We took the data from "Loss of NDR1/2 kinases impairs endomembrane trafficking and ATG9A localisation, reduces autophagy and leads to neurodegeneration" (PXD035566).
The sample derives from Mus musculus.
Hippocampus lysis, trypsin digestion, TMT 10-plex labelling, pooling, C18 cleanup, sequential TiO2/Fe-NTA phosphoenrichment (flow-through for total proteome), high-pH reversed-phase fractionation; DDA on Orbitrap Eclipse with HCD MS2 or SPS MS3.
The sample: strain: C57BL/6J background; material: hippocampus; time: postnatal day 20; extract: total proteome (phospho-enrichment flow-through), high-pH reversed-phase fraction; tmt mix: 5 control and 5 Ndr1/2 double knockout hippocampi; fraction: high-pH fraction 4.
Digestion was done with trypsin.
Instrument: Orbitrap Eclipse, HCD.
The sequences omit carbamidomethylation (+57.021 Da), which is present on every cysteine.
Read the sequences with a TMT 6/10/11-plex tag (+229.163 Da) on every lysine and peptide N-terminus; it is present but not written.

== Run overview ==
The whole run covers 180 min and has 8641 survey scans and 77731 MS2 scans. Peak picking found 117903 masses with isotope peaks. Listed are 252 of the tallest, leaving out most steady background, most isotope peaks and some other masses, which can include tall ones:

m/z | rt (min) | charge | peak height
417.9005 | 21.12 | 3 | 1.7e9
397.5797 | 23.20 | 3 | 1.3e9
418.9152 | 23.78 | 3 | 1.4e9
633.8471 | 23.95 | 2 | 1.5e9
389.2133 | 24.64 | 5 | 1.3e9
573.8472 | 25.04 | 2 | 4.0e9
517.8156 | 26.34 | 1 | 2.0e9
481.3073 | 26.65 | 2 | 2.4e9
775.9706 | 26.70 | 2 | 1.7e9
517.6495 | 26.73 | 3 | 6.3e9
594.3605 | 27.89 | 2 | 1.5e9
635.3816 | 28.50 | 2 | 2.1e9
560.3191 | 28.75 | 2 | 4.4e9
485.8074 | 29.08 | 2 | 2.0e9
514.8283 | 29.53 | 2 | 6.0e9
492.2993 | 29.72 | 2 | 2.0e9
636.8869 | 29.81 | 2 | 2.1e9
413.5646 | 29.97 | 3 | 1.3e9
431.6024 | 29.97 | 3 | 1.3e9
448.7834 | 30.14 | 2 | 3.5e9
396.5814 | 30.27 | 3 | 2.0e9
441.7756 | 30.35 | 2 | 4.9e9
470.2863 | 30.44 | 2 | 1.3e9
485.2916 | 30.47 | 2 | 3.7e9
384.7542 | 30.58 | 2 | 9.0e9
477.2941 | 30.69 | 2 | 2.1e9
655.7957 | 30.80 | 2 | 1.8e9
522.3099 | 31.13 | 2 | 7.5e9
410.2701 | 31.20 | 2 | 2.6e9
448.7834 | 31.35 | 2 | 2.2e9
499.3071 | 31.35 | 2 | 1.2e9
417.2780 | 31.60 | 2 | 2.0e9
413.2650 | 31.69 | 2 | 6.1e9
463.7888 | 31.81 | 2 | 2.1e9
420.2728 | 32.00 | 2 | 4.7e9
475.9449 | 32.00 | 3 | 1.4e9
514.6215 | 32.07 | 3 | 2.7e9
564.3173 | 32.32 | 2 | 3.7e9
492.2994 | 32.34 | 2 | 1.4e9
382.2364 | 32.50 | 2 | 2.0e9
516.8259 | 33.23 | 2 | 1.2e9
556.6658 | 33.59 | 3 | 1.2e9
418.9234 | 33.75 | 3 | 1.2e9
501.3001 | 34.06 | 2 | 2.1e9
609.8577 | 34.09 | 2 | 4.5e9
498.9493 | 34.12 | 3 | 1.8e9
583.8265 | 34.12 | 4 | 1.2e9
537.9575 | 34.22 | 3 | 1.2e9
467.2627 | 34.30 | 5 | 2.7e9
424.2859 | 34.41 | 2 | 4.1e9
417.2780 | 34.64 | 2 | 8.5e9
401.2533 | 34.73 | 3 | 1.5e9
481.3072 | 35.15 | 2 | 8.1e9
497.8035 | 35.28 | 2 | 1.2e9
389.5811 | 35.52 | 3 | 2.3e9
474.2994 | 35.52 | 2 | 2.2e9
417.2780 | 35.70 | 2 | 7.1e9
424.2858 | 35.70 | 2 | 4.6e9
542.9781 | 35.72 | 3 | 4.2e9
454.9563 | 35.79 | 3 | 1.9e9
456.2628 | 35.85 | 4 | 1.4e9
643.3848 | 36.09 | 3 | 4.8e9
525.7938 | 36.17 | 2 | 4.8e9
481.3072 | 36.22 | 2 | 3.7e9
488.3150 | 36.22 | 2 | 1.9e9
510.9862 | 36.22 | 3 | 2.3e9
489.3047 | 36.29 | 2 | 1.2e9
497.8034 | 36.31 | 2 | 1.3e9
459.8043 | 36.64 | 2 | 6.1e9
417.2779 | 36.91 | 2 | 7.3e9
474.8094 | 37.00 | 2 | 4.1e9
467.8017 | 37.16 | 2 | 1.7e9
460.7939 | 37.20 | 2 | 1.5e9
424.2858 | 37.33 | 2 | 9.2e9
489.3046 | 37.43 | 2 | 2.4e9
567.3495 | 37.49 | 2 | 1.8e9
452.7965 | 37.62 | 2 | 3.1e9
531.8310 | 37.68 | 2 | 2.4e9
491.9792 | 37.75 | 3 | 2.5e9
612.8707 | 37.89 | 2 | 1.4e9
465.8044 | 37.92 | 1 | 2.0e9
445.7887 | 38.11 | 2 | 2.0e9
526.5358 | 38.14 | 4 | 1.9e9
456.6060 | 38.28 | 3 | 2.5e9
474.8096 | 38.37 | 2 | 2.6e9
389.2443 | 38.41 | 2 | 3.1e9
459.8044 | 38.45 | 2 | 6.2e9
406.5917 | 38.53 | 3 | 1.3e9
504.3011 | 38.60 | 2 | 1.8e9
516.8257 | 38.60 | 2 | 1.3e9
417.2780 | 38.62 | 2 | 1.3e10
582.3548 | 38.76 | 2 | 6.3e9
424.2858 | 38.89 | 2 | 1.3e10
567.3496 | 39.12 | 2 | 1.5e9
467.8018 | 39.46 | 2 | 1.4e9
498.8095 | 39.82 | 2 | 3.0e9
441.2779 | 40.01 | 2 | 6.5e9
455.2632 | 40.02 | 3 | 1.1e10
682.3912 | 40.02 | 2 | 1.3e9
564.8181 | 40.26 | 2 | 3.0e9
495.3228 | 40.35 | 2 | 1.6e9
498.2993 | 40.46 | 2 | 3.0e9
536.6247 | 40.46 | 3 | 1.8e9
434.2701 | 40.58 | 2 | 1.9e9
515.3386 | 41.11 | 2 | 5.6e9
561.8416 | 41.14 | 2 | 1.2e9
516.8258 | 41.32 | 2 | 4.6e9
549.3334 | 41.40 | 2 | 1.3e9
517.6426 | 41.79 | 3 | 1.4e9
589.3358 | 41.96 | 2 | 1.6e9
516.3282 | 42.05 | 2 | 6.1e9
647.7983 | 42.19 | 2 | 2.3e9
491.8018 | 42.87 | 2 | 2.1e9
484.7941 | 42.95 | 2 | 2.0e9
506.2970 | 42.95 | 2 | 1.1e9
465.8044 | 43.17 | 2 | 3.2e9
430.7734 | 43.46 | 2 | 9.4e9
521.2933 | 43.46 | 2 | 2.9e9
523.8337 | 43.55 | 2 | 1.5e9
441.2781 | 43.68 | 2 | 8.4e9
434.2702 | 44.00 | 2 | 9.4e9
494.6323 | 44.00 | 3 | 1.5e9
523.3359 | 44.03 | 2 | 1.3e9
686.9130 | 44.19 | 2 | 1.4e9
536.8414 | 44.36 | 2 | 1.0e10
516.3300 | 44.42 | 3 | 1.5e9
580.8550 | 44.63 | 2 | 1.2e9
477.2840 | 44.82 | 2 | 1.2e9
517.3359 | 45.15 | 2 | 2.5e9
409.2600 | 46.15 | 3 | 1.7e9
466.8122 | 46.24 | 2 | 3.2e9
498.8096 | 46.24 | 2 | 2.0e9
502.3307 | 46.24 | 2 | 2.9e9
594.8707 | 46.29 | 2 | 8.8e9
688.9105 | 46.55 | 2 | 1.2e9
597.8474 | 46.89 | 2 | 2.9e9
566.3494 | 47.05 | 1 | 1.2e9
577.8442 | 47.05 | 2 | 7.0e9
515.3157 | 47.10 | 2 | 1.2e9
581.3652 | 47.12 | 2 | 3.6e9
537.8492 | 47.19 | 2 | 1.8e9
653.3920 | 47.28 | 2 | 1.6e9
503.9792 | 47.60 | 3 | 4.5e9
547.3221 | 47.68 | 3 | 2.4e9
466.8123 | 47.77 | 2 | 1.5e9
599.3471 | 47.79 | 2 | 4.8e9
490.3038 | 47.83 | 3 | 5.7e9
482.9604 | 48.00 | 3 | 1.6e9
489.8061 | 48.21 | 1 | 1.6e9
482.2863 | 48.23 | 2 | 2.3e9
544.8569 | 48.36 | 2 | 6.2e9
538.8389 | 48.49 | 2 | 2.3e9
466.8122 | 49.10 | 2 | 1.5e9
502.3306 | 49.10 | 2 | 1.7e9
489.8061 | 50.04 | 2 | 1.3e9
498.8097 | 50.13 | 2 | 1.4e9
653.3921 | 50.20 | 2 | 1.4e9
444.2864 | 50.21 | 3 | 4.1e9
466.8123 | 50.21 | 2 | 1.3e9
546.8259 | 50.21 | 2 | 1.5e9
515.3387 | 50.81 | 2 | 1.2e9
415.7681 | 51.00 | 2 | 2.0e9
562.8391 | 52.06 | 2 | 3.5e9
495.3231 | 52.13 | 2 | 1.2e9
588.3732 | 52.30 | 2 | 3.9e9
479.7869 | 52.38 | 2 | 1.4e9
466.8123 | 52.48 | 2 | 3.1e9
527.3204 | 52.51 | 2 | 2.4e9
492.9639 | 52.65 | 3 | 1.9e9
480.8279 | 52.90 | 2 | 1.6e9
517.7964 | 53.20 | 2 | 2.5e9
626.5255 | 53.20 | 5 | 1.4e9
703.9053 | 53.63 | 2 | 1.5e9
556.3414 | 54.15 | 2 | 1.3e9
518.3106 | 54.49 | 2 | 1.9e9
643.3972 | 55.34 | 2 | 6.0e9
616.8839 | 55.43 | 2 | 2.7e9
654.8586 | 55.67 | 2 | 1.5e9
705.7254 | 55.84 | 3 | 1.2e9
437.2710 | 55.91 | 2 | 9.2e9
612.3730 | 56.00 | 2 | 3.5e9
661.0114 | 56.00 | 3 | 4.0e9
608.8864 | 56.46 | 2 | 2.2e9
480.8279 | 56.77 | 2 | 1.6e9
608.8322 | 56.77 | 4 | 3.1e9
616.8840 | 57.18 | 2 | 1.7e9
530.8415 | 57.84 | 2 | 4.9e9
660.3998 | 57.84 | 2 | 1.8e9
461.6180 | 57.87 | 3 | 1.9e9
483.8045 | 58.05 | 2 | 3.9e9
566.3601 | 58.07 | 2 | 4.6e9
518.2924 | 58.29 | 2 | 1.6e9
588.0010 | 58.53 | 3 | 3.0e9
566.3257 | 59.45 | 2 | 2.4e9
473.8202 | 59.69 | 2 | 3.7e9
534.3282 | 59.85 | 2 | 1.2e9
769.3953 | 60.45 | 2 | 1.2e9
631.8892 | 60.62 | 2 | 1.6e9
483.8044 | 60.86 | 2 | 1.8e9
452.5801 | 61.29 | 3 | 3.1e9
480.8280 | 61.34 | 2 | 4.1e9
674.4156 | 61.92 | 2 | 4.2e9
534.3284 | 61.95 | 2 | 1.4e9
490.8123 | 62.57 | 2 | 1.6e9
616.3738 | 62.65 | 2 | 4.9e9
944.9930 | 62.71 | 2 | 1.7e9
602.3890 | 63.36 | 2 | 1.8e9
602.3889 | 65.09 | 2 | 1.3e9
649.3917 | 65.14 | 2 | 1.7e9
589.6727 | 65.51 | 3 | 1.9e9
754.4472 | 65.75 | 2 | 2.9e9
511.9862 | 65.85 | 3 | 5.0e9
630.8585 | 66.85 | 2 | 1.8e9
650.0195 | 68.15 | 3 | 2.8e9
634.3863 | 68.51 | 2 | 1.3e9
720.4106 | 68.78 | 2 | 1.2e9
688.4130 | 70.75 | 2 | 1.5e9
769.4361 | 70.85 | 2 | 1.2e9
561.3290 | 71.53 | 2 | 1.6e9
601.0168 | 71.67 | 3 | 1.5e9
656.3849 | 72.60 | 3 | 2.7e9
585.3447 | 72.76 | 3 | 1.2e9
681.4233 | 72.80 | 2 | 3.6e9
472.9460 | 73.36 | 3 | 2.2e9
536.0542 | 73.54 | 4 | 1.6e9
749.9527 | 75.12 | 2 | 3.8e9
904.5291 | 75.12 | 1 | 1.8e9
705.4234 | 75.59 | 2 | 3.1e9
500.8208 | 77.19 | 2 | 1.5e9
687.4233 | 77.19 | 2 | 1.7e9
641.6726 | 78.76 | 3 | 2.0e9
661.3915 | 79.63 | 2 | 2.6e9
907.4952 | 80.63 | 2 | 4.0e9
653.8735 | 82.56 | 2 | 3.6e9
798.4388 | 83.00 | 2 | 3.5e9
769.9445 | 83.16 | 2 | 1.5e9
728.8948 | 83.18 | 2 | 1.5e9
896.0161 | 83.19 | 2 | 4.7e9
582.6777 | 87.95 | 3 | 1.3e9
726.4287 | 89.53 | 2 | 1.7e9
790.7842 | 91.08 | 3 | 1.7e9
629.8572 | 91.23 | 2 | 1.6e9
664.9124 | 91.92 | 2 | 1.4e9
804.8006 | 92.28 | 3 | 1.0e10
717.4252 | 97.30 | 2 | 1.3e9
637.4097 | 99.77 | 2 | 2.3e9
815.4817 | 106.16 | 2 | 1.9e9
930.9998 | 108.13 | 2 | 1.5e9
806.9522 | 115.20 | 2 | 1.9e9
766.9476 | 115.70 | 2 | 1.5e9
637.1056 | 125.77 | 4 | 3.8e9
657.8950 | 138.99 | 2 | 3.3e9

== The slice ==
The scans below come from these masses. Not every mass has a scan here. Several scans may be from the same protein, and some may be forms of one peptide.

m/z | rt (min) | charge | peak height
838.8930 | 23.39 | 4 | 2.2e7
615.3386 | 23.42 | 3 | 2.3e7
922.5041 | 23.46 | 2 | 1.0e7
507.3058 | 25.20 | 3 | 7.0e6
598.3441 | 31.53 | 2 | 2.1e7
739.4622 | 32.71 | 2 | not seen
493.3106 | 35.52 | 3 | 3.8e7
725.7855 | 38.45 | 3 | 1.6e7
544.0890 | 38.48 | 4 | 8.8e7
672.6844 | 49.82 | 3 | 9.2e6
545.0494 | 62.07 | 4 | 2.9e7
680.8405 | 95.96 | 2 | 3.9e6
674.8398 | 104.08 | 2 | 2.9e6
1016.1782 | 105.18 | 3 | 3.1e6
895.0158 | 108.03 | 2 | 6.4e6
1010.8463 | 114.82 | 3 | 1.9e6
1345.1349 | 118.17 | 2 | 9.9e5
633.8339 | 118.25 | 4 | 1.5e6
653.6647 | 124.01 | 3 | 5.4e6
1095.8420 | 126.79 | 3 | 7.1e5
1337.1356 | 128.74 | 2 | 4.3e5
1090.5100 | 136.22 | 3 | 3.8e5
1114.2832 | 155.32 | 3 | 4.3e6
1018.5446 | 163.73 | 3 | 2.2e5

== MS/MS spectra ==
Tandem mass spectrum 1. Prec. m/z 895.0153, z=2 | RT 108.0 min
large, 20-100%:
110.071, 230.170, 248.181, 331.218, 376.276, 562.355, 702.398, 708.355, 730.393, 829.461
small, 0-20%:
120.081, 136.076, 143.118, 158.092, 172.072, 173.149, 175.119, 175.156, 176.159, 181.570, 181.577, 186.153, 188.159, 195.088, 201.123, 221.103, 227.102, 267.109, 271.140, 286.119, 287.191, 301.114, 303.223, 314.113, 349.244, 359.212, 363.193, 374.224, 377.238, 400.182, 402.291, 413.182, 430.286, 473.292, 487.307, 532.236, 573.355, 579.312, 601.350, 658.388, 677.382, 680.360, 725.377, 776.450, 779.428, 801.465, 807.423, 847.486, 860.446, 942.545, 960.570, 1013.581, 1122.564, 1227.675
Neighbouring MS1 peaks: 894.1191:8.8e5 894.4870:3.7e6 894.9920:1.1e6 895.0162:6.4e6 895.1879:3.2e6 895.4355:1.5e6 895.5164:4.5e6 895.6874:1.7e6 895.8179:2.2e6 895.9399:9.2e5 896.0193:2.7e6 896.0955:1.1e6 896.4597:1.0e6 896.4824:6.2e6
Interpreted peaks: y1 +K at 376.276, y2 +W at 562.355, y3 +D at 677.382, y4 +V at 776.450, y5 +A at 847.486, y6 +I at 960.570, b1 +T at 331.218, b2 +V at 430.286, b3 +G at 487.307, b4 +N at 601.350, b5 +E at 730.393, b6 +V at 829.461, b7 +I at 942.545, b8 +A at 1013.581, b10 +VD at 1227.675, a1 at 303.223, a2 at 402.291, a4 at 573.355, a5 at 702.398, a6 at 801.465, int. VGN at 271.140, int. GNE at 301.114, int. VGNE at 400.182, intact tag at 230.170
Interpretation: TVGNEVIAVDWK (confidence 0.99)

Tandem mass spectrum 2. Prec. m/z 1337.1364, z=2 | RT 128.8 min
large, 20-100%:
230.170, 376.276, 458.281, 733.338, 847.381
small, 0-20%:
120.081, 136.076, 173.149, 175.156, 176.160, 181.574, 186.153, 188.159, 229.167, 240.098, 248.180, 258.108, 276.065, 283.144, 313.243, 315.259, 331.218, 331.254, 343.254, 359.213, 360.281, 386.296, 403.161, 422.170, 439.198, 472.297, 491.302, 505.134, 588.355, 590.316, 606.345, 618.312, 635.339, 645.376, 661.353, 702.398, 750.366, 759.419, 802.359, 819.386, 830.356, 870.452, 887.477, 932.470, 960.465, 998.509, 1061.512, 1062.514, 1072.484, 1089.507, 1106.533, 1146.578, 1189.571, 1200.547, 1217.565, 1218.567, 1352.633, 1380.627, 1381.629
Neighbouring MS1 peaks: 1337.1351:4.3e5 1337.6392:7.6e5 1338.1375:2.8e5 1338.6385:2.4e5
Interpreted peaks: y1 +K at 376.276, y2 +D at 491.302, y3 +P at 588.355, y4 +G at 645.376, y5 +G at 702.398, y6 +G at 759.419, y7 +Q at 887.477, y9 +MQ at 1146.578, b1 +I at 343.254, b2 +D at 458.281, b3 +C at 618.312, b4 +D at 733.338, b5 +N at 847.381, b6 +L at 960.465, b7 +E at 1089.507, b8 +Q at 1217.565, b9 +Y at 1380.627, y7-NH3 at 870.452, y8-NH3 at 998.509, b5-NH3 at 830.356, b7-NH3 at 1072.484, b8-NH3 at 1200.547, a1 at 315.259, a3 at 590.316, a5 at 819.386, a6 at 932.470, a7 at 1061.512, a8 at 1189.571, a9 at 1352.633, int. EQ-H2O at 240.098, int. EQ at 258.108, int. DC at 276.065, int. QYF at 439.198, int. DCDN at 505.134, imm(F) at 120.081, imm(Y) at 136.076, intact tag at 230.170, a7 iso1 at 1062.514, b8 iso1 at 1218.567, b9 iso1 at 1381.629
Interpretation: IDCDNLEQYFMQQGGGPDK (confidence 0.99)

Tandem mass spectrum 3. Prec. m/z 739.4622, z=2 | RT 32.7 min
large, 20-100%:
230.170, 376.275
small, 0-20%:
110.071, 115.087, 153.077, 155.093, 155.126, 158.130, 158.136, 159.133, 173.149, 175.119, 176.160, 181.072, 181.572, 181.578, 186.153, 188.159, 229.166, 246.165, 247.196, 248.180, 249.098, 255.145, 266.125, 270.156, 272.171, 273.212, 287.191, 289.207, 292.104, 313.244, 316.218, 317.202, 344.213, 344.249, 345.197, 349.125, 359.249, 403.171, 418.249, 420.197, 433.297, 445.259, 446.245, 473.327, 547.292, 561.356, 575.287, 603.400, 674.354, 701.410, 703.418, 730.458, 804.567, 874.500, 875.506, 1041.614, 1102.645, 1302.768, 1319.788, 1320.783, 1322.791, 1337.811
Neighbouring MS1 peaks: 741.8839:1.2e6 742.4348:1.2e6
Interpreted peaks: y1 +K at 376.275, y3 +AK at 804.567, b1 +S at 317.202, b2 +E at 446.245, b3 +E at 575.287, b4 +V at 674.354, b6 +AK at 1102.645, y1-NH3 at 359.249, a1 at 289.207, a2 at 418.249, a3 at 547.292, prec-H2O 2+ at 730.458, intact tag at 230.170
Interpretation: SEEVAKK (confidence 0.85)

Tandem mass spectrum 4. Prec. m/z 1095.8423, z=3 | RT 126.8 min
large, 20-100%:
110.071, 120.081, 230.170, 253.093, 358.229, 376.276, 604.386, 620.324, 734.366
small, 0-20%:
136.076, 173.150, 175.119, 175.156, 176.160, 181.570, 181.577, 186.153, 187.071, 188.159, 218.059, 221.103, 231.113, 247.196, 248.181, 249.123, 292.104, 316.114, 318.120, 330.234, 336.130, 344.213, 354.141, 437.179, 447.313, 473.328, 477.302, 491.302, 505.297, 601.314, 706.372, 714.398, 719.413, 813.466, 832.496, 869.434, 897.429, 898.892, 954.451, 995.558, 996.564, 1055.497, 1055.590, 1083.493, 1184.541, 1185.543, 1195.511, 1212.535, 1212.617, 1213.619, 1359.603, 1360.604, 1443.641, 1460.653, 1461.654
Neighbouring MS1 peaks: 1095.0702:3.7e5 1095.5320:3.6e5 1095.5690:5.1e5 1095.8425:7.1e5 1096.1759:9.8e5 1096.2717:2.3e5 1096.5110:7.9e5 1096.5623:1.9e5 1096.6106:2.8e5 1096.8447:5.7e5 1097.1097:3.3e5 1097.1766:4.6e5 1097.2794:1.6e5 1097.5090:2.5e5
Interpreted peaks: y1 +K at 376.276, y2 +D at 491.302, y3 +I at 604.386, y4 +D at 719.413, y5 +L at 832.496, y6 +Y at 995.558, y8 +GC at 1212.617, b1 +Q at 358.229, b2 +F at 505.297, b3 +D at 620.324, b4 +N at 734.366, b5 +Y at 897.429, b6 +G at 954.451, b7 +E at 1083.493, b8 +E at 1212.535, b9 +F at 1359.603, b10 +T at 1460.653, b8-NH3 at 1195.511, a1 at 330.234, a2 at 477.302, a4 at 706.372, a5 at 869.434, a7 at 1055.497, a8 at 1184.541, int. GE at 187.071, int. GC at 218.059, int. FT-H2O at 231.113, int. FT at 249.123, int. HD at 253.093, int. GEE at 316.114, int. HDT-H2O at 336.130, int. HDT at 354.141, imm(H) at 110.071, imm(F) at 120.081, imm(Y) at 136.076, intact tag at 230.170, y6 iso1 at 996.564, a8 iso1 at 1185.543, y8 iso1 at 1213.619, b9 iso1 at 1360.604, b10 iso1 at 1461.654
Interpretation: QFDNYGEEFTM(+15.99)HDTIGCYLDIDK (confidence 0.99)

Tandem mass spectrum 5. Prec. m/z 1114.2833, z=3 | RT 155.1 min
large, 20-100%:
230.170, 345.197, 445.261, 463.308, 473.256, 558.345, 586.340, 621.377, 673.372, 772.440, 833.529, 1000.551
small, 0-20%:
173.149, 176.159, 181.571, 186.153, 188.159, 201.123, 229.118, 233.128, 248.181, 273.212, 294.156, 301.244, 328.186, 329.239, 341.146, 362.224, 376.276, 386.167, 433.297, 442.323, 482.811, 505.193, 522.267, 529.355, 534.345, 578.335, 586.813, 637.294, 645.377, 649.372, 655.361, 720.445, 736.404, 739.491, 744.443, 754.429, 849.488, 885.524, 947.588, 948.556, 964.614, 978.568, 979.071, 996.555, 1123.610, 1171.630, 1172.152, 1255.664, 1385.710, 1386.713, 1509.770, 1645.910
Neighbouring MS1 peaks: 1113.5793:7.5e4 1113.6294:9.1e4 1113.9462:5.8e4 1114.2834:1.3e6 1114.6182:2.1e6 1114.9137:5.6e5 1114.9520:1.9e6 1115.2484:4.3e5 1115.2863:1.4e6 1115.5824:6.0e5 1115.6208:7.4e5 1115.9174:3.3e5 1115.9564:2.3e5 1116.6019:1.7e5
Interpreted peaks: y1 +K at 376.276, y2 +G at 433.297, y3 +T at 534.345, y4 +S at 621.377, y5 +V at 720.445, y6 +L at 833.529, y7 +D at 948.556, y17 2+ at 978.568, b1 +D at 345.197, b2 +Q at 473.256, b3 +L at 586.340, b4 +S at 673.372, b5 +V at 772.440, b6 +L at 885.524, b7 +D at 1000.551, b11 at 1385.710, b4-H2O at 655.361, b5-H2O at 754.429, a2 at 445.261, a3 at 558.345, a4 at 645.377, a5 at 744.443, int. LS at 201.123, int. LD at 229.118, int. VLD at 328.186, int. DNGV at 386.167, intact tag at 230.170, y17 2+ iso1 at 979.071, b11 iso1 at 1386.713
Interpretation: DQLSVLDNGVDIVVGTPGRLDDLVSTGK (confidence 0.99)

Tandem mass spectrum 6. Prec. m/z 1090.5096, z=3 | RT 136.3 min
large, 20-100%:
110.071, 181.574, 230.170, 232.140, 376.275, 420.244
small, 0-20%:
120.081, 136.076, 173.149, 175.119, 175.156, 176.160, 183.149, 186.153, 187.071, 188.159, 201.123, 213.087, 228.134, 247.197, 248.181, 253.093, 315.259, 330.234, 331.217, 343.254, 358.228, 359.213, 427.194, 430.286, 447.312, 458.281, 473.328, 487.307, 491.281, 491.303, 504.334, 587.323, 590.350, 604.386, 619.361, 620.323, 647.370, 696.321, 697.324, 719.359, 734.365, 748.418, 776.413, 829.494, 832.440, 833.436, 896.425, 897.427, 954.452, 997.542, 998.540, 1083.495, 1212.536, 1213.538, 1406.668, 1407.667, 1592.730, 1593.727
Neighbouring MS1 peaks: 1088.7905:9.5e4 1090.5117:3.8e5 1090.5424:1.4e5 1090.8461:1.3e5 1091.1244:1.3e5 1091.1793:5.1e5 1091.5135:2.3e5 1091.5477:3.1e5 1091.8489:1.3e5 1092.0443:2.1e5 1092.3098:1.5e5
Compared with scan 4, the neutral mass is about 16.00 Da lighter. Recurring here: that scan's b4, b5, b6, b7, b8, y1, y2 and y3.
Interpreted peaks: y1 +K at 376.275, y2 +D at 491.303, y3 +I at 604.386, b1 +Q at 358.228, b3 +FD at 620.323, b4 +N at 734.365, b5 +Y at 897.427, b6 +G at 954.452, b7 +E at 1083.495, b8 +E at 1212.536, y13-H2O 2+ at 896.425, a1 at 330.234, imm(H) at 110.071, imm(F) at 120.081, imm(Y) at 136.076, intact tag at 230.170, b8 iso1 at 1213.538
Interpretation: QFDNYGEEFTMHDTIGCYLDIDK (confidence 0.90)

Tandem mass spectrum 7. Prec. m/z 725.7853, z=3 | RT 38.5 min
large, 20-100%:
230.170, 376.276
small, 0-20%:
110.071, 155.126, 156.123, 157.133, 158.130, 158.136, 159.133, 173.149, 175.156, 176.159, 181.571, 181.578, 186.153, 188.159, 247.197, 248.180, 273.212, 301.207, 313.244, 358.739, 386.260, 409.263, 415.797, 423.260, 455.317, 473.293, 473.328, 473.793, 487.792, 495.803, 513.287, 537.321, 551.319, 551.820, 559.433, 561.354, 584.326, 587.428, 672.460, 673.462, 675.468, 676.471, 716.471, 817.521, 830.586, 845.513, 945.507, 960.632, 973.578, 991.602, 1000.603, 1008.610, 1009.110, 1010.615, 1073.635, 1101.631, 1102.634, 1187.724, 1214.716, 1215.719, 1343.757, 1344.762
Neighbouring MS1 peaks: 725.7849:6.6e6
Interpreted peaks: y1 +K at 376.276, y3 +PK at 830.586, y3 2+ at 415.797, b1 +K at 587.428, b2 +E at 716.471, b2 2+ at 358.739, b3 +E at 845.513, b3 2+ at 423.260, b4 +Q at 973.578, b5 +Q at 1101.631, b5 2+ at 551.319, b6 +L at 1214.716, b7 +E at 1343.757, a1 at 559.433, a3 at 817.521, a5 at 1073.635, intact tag at 230.170, b5 2+ iso1 at 551.820, b5 iso1 at 1102.634, b6 iso1 at 1215.719, b7 iso1 at 1344.762
Interpretation: KEEQQLEPKK isolated at M+2 (confidence 0.99)

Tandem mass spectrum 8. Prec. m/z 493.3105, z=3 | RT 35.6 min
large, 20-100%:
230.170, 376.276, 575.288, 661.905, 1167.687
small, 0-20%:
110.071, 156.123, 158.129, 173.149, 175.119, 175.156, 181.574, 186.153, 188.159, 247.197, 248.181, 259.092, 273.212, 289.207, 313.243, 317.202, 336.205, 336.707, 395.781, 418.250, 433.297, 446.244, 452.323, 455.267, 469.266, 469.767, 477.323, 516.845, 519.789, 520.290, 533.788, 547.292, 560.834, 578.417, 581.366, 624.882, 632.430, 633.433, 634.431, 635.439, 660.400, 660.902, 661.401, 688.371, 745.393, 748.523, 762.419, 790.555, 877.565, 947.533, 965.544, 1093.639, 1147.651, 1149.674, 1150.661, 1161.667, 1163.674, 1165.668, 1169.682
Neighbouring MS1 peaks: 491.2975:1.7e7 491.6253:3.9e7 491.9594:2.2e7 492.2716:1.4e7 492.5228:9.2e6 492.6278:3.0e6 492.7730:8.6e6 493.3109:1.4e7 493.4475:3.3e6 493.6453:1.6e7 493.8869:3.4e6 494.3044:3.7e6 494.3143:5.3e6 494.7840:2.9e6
Same neutral mass as scan 3, at another charge, but 3 min later. Recurring here: scan 3's b1, b2, b3 and y1.
Interpreted peaks: y1 +K at 376.276, y4 2+ +VAK at 452.323, y5 2+ +E at 516.845, y6 2+ +E at 581.366, b1 +S at 317.202, b2 +E at 446.244, b3 +E at 575.288, b5 +VA at 745.393, a1 at 289.207, a2 at 418.250, a3 at 547.292, intact tag at 230.170
Interpretation: SEEVAKK (confidence 0.95)

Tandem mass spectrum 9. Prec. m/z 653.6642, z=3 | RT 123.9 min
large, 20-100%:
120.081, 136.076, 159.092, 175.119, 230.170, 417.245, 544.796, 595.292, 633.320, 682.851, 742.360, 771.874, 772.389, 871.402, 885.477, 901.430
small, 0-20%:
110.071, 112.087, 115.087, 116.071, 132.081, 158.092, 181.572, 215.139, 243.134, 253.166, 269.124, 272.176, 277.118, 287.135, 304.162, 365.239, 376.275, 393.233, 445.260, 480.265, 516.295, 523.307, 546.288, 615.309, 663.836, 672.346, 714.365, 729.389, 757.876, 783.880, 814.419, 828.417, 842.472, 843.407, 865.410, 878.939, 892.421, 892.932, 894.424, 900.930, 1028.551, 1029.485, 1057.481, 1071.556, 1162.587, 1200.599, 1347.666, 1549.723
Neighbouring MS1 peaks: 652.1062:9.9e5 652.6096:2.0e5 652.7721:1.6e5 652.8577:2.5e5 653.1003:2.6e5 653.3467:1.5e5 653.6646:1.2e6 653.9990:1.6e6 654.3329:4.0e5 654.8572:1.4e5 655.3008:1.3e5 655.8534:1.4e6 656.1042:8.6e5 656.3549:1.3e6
Interpreted peaks: y1 +R at 175.119, y2 +E at 304.162, y3 +L at 417.245, y4 +E at 546.288, y5 +S at 633.320, y8 2+ +WLR at 544.796, y10 2+ +FE at 682.851, y12 2+ +SD at 783.880, b1 +Y at 393.233, b2 +S at 480.265, b3 +D at 595.292, b4 +F at 742.360, b5 +E at 871.402, b6 +W at 1057.481, b8 2+ +LR at 663.836, b10 2+ +SE at 771.874, b11 2+ +L at 828.417, b12 2+ +E at 892.932, y1-NH3 at 158.092, y2-NH3 at 287.135, y5-H2O at 615.309, y6-NH3 at 772.389, y7-NH3 at 885.477, y8-NH3 at 1071.556, y9-NH3 at 1200.599, y10-NH3 at 1347.666, y12-NH3 at 1549.723, a1 at 365.239, a4 at 714.365, a5 at 843.407, a6 at 1029.485, int. EL-CO at 215.139, int. EL at 243.134, int. FE at 277.118, imm(R-NH3) at 112.087, imm(F) at 120.081, imm(Y) at 136.076, imm(W) at 159.092, intact tag at 230.170
Interpretation: YSDFEWLRSELER (confidence 0.99)

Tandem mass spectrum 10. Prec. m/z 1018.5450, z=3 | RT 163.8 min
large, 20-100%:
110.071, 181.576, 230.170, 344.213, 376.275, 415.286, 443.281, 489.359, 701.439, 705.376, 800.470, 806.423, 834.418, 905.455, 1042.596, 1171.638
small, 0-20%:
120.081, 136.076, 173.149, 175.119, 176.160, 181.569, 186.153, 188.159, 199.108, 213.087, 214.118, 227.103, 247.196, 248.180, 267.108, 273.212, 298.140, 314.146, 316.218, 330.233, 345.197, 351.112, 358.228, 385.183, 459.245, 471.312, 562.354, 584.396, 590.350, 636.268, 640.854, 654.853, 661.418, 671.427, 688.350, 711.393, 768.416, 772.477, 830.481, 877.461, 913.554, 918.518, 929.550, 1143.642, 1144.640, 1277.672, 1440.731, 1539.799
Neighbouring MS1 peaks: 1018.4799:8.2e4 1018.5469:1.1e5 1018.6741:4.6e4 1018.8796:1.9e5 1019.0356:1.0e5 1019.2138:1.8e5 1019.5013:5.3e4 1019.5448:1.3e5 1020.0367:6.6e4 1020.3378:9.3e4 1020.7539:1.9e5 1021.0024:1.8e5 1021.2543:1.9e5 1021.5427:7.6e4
Interpreted peaks: y1 +K at 376.275, y2 +I at 489.359, y4 +PD at 701.439, y5 +E at 830.481, y6 +V at 929.550, y8 +SQ at 1144.640, b1 +Q at 358.228, b2 +L at 471.312, b3 +L at 584.396, b4 +S at 671.427, b5 +E at 800.470, b6 +I at 913.554, b7 +E at 1042.596, b8 +E at 1171.638, b9 2+ +H at 654.853, b10 2+ +L at 711.393, b11 2+ +N at 768.416, a1 at 330.233, a5 at 772.477, a8 at 1143.642, imm(H) at 110.071, intact tag at 230.170
Interpretation: QLLSEIEEHLNCTISQVEPDIK (confidence 0.99)

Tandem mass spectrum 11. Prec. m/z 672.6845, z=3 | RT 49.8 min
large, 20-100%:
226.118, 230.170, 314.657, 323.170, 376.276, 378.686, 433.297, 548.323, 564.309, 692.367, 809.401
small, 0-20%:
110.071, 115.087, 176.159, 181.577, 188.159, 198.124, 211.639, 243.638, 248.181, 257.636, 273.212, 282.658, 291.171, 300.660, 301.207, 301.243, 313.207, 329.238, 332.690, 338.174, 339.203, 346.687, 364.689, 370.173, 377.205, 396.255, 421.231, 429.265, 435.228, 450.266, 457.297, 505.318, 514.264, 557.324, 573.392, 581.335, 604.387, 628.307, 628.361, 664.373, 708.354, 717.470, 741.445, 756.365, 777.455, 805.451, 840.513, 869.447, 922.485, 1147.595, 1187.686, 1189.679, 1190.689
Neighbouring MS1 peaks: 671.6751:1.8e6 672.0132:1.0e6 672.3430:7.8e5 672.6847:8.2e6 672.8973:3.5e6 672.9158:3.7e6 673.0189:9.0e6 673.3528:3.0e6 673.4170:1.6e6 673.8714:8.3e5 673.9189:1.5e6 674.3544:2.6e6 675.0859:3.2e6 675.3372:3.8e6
Interpreted peaks: y1 +K at 376.276, y2 +G at 433.297, y3 +D at 548.323, y4 +C at 708.354, y5 +T at 809.401, y6 +I at 922.485, y8 +PQ at 1147.595, b1 +M(+15.99) at 377.205, b2 +H at 514.264, b2 2+ at 257.636, b3 +N at 628.307, b3 2+ at 314.657, b4 +Q at 756.365, b4 2+ at 378.686, b5 +I at 869.447, b5 2+ at 435.228, b2-CH4SO at 450.266, b3-CH4SO at 564.309, b4-CH4SO at 692.367, b4-NH3 2+ at 370.173, b5-CH4SO at 805.451, int. QIP at 339.203, imm(H) at 110.071, intact tag at 230.170
Interpretation: M(+15.99)HNQIPQITCDGK (confidence 0.99)

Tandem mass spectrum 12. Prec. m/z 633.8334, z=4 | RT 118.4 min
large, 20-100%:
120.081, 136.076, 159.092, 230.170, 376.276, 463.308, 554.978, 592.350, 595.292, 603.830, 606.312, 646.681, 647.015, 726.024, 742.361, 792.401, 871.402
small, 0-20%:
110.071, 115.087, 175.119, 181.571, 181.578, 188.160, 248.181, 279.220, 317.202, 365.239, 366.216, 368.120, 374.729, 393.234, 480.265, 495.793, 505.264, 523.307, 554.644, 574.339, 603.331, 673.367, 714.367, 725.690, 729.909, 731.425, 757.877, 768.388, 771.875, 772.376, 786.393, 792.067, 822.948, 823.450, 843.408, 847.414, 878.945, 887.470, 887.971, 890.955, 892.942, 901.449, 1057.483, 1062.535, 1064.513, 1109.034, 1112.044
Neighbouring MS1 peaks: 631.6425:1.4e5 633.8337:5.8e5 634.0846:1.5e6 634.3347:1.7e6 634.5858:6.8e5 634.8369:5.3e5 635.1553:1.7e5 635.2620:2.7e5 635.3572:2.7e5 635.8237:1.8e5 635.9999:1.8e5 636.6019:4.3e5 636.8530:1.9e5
Against scan 9, this peptide measures about 573.33 Da heavier. The peaks in common include that scan's b1, b2, b3, b4, b5, b6, b10 2+ and b12 2+.
Interpreted peaks: y1 +K at 376.276, y2 +S at 463.308, y3 +E at 592.350, y4 2+ +R at 374.729, y6 2+ +LE at 495.793, y8 2+ +SE at 603.830, y11 3+ +WLR at 554.644, y13 3+ +FE at 646.681, b1 +Y at 393.234, b2 +S at 480.265, b3 +D at 595.292, b4 +F at 742.361, b5 +E at 871.402, b6 +W at 1057.483, b10 2+ at 771.875, b12 2+ +LE at 892.942, y3-H2O at 574.339, y4-NH3 at 731.425, y4-NH3 2+ at 366.216, y9-NH3 2+ at 673.367, y10-NH3 2+ at 729.909, y11-NH3 2+ at 822.948, y12-NH3 2+ at 887.470, a1 at 365.239, a4 at 714.367, a5 at 843.408, imm(F) at 120.081, imm(Y) at 136.076, imm(W) at 159.092, intact tag at 230.170, y11 3+ iso1 at 554.978, y13 3+ iso1 at 647.015, b10 2+ iso1 at 772.376, y11-NH3 2+ iso1 at 823.450, y12-NH3 2+ iso1 at 887.971
Interpretation: YSDFEWLRSELERESK (confidence 0.99)

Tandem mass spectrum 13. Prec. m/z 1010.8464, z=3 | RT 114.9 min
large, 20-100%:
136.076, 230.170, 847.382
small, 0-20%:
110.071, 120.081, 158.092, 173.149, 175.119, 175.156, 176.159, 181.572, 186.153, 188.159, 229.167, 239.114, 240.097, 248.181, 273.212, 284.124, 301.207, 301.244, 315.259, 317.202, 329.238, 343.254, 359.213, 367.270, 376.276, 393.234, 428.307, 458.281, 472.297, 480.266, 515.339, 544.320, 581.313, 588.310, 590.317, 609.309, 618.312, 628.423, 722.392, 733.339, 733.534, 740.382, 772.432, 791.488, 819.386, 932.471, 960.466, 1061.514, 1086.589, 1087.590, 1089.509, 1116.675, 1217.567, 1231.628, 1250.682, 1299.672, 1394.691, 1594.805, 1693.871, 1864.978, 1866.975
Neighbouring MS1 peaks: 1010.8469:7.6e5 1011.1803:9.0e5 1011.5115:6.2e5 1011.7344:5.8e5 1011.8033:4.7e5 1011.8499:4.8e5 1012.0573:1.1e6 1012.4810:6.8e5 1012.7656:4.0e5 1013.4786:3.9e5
Relative to scan 2, the neutral mass is about 357.26 Da heavier. Recurring here: that scan's b2, b3, b4, b5, b6, b7, b8 and y1. Moved by the same mass: that scan's y6 to 1116.675 (y7 here).
Interpreted peaks: y1 +K at 376.276, y2 +K at 733.534, y2 2+ at 367.270, y7 at 1116.675, b1 +I at 343.254, b2 +D at 458.281, b3 +C at 618.312, b4 +D at 733.339, b5 +N at 847.382, b6 +L at 960.466, b7 +E at 1089.509, b8 +Q at 1217.567, a1 at 315.259, a3 at 590.317, a5 at 819.386, a6 at 932.471, a7 at 1061.514, imm(F) at 120.081, imm(Y) at 136.076, intact tag at 230.170
Interpretation: IDCDNLEQYFMQQGGGPDKK (confidence 0.99)
Further peaks fit a co-eluting peptide: VVSIYGSSIDVELQQR, charge 2, m/z 1011.56; its peaks: y1 at 175.119, b2 at 428.307, b3 at 515.339, y4 at 544.320, b4 at 628.423, y6 at 772.432, b5 at 791.488, y11 at 1231.628, b10 at 1250.682, y12 at 1394.691, y14 at 1594.805, y15 at 1693.871

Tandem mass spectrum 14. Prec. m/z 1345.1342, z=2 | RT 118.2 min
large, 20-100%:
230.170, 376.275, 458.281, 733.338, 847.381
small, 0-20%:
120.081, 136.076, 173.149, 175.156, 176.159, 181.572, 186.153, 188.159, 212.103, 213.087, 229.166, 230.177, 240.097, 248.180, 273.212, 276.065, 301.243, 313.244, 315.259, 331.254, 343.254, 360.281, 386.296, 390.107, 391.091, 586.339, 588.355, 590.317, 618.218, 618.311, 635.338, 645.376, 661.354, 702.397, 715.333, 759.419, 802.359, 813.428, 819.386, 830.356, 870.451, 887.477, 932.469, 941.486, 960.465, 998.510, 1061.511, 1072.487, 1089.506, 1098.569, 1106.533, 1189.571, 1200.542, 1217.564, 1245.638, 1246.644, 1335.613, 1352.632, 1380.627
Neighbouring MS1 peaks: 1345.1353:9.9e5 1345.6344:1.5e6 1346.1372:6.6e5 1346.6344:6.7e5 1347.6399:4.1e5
Compared with scan 2, this peptide measures about 16.00 Da heavier. The peaks in common include scan 2's b8, b9, y1, y3, y4, y5, y6 and y7.
Interpreted peaks: y1 +K at 376.275, y3 +PD at 588.355, y4 +G at 645.376, y5 +G at 702.397, y6 +G at 759.419, y7 +Q at 887.477, b1 +I at 343.254, b2 +D at 458.281, b3 +C at 618.311, b4 +D at 733.338, b5 +N at 847.381, b6 +L at 960.465, b7 +E at 1089.506, b8 +Q at 1217.564, b9 +Y at 1380.627, y7-NH3 at 870.451, y8-NH3 at 998.510, y9-CH4SO at 1098.569, y10-CH4SO at 1245.638, b4-H2O at 715.333, b5-NH3 at 830.356, b7-NH3 at 1072.487, b8-NH3 at 1200.542, a1 at 315.259, a3 at 590.317, a5 at 819.386, a6 at 932.469, a7 at 1061.511, a8 at 1189.571, a9 at 1352.632, int. GGP at 212.103, int. PD at 213.087, int. DC at 276.065, int. CDN at 390.107, int. DCD at 391.091, imm(F) at 120.081, imm(Y) at 136.076, intact tag at 230.170, y10-CH4SO iso1 at 1246.644
Interpretation: IDCDNLEQYFM(+15.99)QQGGGPDK (confidence 0.99)

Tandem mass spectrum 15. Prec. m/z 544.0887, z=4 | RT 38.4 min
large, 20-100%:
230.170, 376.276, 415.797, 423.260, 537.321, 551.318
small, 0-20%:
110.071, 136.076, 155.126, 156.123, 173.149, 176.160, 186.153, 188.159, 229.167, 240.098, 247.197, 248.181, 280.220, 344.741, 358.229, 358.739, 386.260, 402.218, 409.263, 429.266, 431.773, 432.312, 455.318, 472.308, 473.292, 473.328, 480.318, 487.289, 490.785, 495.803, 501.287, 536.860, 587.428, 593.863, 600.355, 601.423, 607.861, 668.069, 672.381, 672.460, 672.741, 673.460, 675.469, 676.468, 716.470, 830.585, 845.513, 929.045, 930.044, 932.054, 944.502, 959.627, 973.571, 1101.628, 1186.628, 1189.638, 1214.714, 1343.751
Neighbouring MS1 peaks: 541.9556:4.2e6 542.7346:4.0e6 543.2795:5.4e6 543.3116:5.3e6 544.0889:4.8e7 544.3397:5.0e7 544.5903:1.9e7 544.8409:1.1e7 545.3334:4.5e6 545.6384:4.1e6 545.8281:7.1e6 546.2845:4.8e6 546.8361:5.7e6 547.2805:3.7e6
Interpreted peaks: y1 +K at 376.276, y3 +PK at 830.585, y3 2+ at 415.797, y4 +E at 959.627, y4 2+ at 480.318, y5 2+ +L at 536.860, b1 +K at 587.428, b2 +E at 716.470, b2 2+ at 358.739, b3 +E at 845.513, b3 2+ at 423.260, b4 +Q at 973.571, b4 2+ at 487.289, b5 +Q at 1101.628, b5 2+ at 551.318, b6 +L at 1214.714, b6 2+ at 607.861, b7 +E at 1343.751, b7 2+ at 672.381, intact tag at 230.170
Interpretation: KEEQQLEPKK (confidence 0.99)

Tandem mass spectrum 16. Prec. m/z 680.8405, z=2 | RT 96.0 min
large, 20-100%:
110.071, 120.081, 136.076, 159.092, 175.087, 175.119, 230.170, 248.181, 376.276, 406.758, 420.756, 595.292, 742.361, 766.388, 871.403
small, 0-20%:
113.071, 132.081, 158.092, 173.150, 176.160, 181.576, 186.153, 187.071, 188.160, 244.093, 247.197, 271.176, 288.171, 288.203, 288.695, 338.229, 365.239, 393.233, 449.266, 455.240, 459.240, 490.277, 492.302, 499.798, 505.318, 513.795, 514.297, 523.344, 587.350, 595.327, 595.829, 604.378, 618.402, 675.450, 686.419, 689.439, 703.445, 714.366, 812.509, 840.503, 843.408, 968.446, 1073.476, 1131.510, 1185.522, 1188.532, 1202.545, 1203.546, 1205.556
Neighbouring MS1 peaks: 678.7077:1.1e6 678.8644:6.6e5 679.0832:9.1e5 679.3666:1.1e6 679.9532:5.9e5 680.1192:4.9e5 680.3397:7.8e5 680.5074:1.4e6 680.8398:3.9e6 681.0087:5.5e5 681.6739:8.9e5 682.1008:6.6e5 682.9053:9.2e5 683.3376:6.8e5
Compared with scan 9, this peptide measures about 598.30 Da lighter. Shared peaks include that scan's b1, b3, b4, b5 and y1.
Interpreted peaks: y1 +R at 175.119, y2 +L at 288.203, y3 +W(+15.99) at 490.277, y5 +FE at 766.388, y7 +SD at 968.446, b1 +Y at 393.233, b3 +SD at 595.292, b4 +F at 742.361, b5 +E at 871.403, b6 +W(+15.99) at 1073.476, y1-NH3 at 158.092, y2-NH3 at 271.176, a1 at 365.239, a4 at 714.366, a5 at 843.408, imm(F) at 120.081, imm(Y) at 136.076, imm(W) at 159.092, intact tag at 230.170
Interpretation: YSDFEW(+15.99)LR (confidence 0.90)

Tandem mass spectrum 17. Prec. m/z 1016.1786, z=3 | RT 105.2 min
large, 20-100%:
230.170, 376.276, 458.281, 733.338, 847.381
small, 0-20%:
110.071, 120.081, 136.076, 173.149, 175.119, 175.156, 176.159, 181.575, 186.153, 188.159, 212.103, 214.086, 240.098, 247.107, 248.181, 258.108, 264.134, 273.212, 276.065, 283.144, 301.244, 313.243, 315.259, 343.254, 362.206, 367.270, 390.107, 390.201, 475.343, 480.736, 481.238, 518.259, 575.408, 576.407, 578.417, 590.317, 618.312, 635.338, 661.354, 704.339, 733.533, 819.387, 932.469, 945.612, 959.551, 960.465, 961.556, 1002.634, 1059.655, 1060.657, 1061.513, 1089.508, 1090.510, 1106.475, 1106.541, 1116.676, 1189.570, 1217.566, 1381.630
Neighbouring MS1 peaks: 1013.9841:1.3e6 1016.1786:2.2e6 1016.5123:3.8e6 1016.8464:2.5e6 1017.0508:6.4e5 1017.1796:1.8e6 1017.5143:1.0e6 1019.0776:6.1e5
Compared with scan 13, this peptide measures about 16.00 Da heavier. Recurring here: that scan's b5, b6, b7, b8, y1, y2, y2 2+ and y7.
Interpreted peaks: y1 +K at 376.276, y2 +K at 733.533, y2 2+ at 367.270, y4 +PD at 945.612, y5 +G at 1002.634, y6 +G at 1059.655, y7 +G at 1116.676, b1 +I at 343.254, b2 +D at 458.281, b3 +C at 618.312, b4 +D at 733.338, b5 +N at 847.381, b6 +L at 960.465, b7 +E at 1089.508, b8 +Q at 1217.566, a1 at 315.259, a3 at 590.317, a5 at 819.387, a6 at 932.469, a7 at 1061.513, a8 at 1189.570, int. GGP at 212.103, int. EQ-H2O at 240.098, int. EQ at 258.108, int. DC at 276.065, int. CDN at 390.107, imm(F) at 120.081, imm(Y) at 136.076, intact tag at 230.170, y6 iso1 at 1060.657, b7 iso1 at 1090.510
Interpretation: IDCDNLEQYFM(+15.99)QQGGGPDKK (confidence 0.99)

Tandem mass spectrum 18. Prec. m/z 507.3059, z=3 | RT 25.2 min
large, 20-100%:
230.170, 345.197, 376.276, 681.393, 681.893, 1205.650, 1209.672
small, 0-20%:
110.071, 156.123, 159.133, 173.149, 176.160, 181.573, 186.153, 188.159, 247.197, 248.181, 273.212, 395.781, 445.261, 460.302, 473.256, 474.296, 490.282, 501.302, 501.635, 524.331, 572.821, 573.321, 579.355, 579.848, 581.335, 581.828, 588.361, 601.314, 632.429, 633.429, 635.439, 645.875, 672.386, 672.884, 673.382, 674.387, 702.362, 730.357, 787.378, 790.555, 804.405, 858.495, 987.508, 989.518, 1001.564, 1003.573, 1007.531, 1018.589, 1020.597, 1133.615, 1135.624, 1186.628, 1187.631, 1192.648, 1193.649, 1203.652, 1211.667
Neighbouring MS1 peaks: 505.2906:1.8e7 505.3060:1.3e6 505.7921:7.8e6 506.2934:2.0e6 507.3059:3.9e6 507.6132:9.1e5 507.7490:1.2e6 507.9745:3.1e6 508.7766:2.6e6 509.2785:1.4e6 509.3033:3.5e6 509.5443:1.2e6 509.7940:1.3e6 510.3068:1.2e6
Interpreted peaks: y1 +K at 376.276, y3 +GK at 790.555, y3 2+ at 395.781, y4 2+ +E at 460.302, y5 2+ +Q at 524.331, y6 2+ +Q at 588.361, b1 +D at 345.197, b2 +Q at 473.256, b3 +Q at 601.314, b4 +E at 730.357, b5 +G at 787.378, b6 2+ +K at 572.821, y6-H2O 2+ at 579.355, y6-NH3 2+ at 579.848, a2 at 445.261, a3 at 573.321, a4 at 702.362, prec-H2O 3+ at 501.302, prec-NH3 3+ at 501.635, int. QEGK at 672.386, intact tag at 230.170
Interpretation: DQQEGKK (confidence 0.99)

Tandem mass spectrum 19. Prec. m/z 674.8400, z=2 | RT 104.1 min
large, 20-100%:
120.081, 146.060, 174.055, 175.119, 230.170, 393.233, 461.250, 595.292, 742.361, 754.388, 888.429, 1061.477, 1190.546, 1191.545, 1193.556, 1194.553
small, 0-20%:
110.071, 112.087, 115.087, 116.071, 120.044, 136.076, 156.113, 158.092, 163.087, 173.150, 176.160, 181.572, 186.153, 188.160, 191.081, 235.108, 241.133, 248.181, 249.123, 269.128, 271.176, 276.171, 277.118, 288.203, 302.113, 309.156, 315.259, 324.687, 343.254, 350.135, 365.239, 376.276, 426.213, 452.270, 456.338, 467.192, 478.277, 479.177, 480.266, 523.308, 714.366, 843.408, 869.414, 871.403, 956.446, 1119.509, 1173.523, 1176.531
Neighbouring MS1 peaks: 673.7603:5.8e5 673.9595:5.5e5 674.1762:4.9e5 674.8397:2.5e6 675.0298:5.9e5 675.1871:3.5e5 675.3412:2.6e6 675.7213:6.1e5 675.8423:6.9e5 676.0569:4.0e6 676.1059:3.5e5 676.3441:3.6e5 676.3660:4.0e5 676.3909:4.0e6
Against scan 16, this peptide measures about 12.00 Da lighter. The peaks in common include that scan's b1, b3, b4, b5, y1 and y2. Moved by the same mass: scan 16's b6 to 1061.477, y3 to 478.277, y5 to 754.388, y7 to 956.446.
Interpreted peaks: y1 +R at 175.119, y2 +L at 288.203, y3 +W(+3.99) at 478.277, y5 +FE at 754.388, y6 +D at 869.414, y7 +S at 956.446, b1 +Y at 393.233, b2 +S at 480.266, b3 +D at 595.292, b4 +F at 742.361, b5 +E at 871.403, b6 +W(+3.99) at 1061.477, y1-NH3 at 158.092, y2-NH3 at 271.176, y3-NH3 at 461.250, a1 at 365.239, a2 at 452.270, a4 at 714.366, a5 at 843.408, int. FE-CO at 249.123, int. FE at 277.118, int. SDF at 350.135, int. FEW(+3.99) at 467.192, int. SDFE at 479.177, imm(R-NH3) at 112.087, imm(F) at 120.081, imm(Y) at 136.076, intact tag at 230.170
Interpretation: YSDFEW(+3.99)LR (confidence 0.90)

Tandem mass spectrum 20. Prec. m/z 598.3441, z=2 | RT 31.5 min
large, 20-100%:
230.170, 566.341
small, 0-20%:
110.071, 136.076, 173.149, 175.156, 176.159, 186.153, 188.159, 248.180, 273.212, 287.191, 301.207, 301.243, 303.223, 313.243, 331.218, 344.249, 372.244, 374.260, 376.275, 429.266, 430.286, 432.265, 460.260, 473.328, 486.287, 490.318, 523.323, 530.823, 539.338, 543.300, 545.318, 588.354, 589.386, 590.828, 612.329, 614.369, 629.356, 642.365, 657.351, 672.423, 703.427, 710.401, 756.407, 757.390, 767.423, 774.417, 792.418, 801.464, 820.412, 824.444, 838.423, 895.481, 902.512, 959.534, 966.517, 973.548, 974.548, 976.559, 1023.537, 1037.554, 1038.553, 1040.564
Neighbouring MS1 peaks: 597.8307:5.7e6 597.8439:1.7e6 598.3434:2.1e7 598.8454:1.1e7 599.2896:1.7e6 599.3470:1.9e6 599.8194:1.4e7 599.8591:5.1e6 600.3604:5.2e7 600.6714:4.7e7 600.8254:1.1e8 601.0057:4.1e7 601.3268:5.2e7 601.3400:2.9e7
Interpreted peaks: y1 +K at 376.275, y2 +Y at 539.338, y4 +GN at 710.401, y5 +G at 767.423, y6 +G at 824.444, y7 +A at 895.481, b1 +A at 301.207, b2 +A at 372.244, b3 +G at 429.266, b4 +G at 486.287, b6 +GN at 657.351, b7 +Y at 820.412, a1 at 273.212, a2 at 344.249, a6 at 629.356, a7 at 792.418, imm(Y) at 136.076, intact tag at 230.170
Interpretation: AAGGGNYK (confidence 0.99)

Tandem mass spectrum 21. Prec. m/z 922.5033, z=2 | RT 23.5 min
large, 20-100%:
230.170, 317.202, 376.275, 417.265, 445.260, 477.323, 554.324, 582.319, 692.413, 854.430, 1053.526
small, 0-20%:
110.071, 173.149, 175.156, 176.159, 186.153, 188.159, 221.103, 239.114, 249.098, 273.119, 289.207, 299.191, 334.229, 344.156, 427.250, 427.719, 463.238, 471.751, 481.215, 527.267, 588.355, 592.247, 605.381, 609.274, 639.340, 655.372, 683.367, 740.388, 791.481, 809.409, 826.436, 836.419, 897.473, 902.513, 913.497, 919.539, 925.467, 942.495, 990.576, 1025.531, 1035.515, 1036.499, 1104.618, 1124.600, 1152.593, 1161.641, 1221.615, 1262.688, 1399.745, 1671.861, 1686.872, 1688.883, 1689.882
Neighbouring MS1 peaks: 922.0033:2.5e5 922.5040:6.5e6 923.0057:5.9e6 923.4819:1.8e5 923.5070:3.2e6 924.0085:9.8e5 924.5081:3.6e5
Interpreted peaks: y1 +K at 376.275, y2 +T at 477.323, y3 +Q at 605.381, y4 +S at 692.413, y5 +V at 791.481, y6 +Q at 919.539, y7 +A at 990.576, y8 +N at 1104.618, y9 +G at 1161.641, y10 +T at 1262.688, y11 +H at 1399.745, b1 +S at 317.202, b2 +Q at 445.260, b3 +H at 582.319, b4 +T at 683.367, b5 +G at 740.388, b6 +N at 854.430, b6 2+ at 427.719, b7 +A at 925.467, b7 2+ at 463.238, b8 +Q at 1053.526, b8 2+ at 527.267, b9 +V at 1152.593, y3-NH3 at 588.355, y6-NH3 at 902.513, b2-H2O at 427.250, b6-H2O at 836.419, b8-H2O at 1035.515, b8-NH3 at 1036.499, b10-H2O at 1221.615, a1 at 289.207, a2 at 417.265, a3 at 554.324, a4 at 655.372, a6 at 826.436, a7 at 897.473, a8 at 1025.531, a9 at 1124.600, prec-H2O 2+ at 913.497, int. HT-H2O at 221.103, int. HT at 239.114, int. TGN at 273.119, int. TGNA at 344.156, imm(H) at 110.071, intact tag at 230.170
Interpretation: SQHTGNAQVSQTK (confidence 0.99)

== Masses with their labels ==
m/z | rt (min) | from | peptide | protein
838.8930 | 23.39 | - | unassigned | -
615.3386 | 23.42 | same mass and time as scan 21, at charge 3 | SQHTGNAQVSQTK | Ddx1
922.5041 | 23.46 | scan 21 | SQHTGNAQVSQTK | Ddx1
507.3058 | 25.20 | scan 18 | DQQEGKK | Ddx1
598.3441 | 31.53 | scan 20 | AAGGGNYK | Ddx1
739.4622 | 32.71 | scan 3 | SEEVAKK | Smap1
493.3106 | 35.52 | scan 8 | SEEVAKK | Smap1
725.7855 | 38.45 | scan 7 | KEEQQLEPKK isolated at M+2 | Smap1
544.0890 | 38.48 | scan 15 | KEEQQLEPKK | Smap1
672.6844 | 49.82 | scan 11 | M(+15.99)HNQIPQITCDGK | Ddx1
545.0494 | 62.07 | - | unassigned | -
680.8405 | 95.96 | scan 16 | YSDFEW(+15.99)LR | Snx3
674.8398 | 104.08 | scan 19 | YSDFEW(+3.99)LR | Snx3
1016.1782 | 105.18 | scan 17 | IDCDNLEQYFM(+15.99)QQGGGPDKK | Ddx1
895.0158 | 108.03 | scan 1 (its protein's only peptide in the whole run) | TVGNEVIAVDWK | Fam131b (rests on one peptide)
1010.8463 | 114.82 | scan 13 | IDCDNLEQYFMQQGGGPDKK | Ddx1
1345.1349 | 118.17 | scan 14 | IDCDNLEQYFM(+15.99)QQGGGPDK | Ddx1
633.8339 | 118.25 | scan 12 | YSDFEWLRSELERESK | Snx3
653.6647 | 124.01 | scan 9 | YSDFEWLRSELER | Snx3
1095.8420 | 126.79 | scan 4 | QFDNYGEEFTM(+15.99)HDTIGCYLDIDK | Ddx1
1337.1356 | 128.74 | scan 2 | IDCDNLEQYFMQQGGGPDK | Ddx1
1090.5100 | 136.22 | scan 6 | QFDNYGEEFTMHDTIGCYLDIDK | Ddx1
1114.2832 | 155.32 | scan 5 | DQLSVLDNGVDIVVGTPGRLDDLVSTGK | Ddx1
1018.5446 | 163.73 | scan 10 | QLLSEIEEHLNCTISQVEPDIK | Ddx1

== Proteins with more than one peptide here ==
- Scans 2, 4, 5, 6, 10, 11, 13, 14, 17, 18, 20 and 21: 9 peptides of ATP-dependent RNA helicase DDX1 (Ddx1, Q91VR5). These scans cover residues 70-76, 178-200, 269-281, 331-358, 387-399, 517-536, 657-678 and 695-702 of its 740 residues.
- Scans 3, 7, 8 and 15: 2 peptides of Stromal membrane-associated protein 1 (Smap1, Q91VZ6). These scans cover residues 169-178 and 267-273 of its 440 residues.
- Scans 9, 12, 16 and 19: 3 peptides of Sorting nexin-3 (Snx3, O70492). These scans cover residues 71-86 of its 162 residues.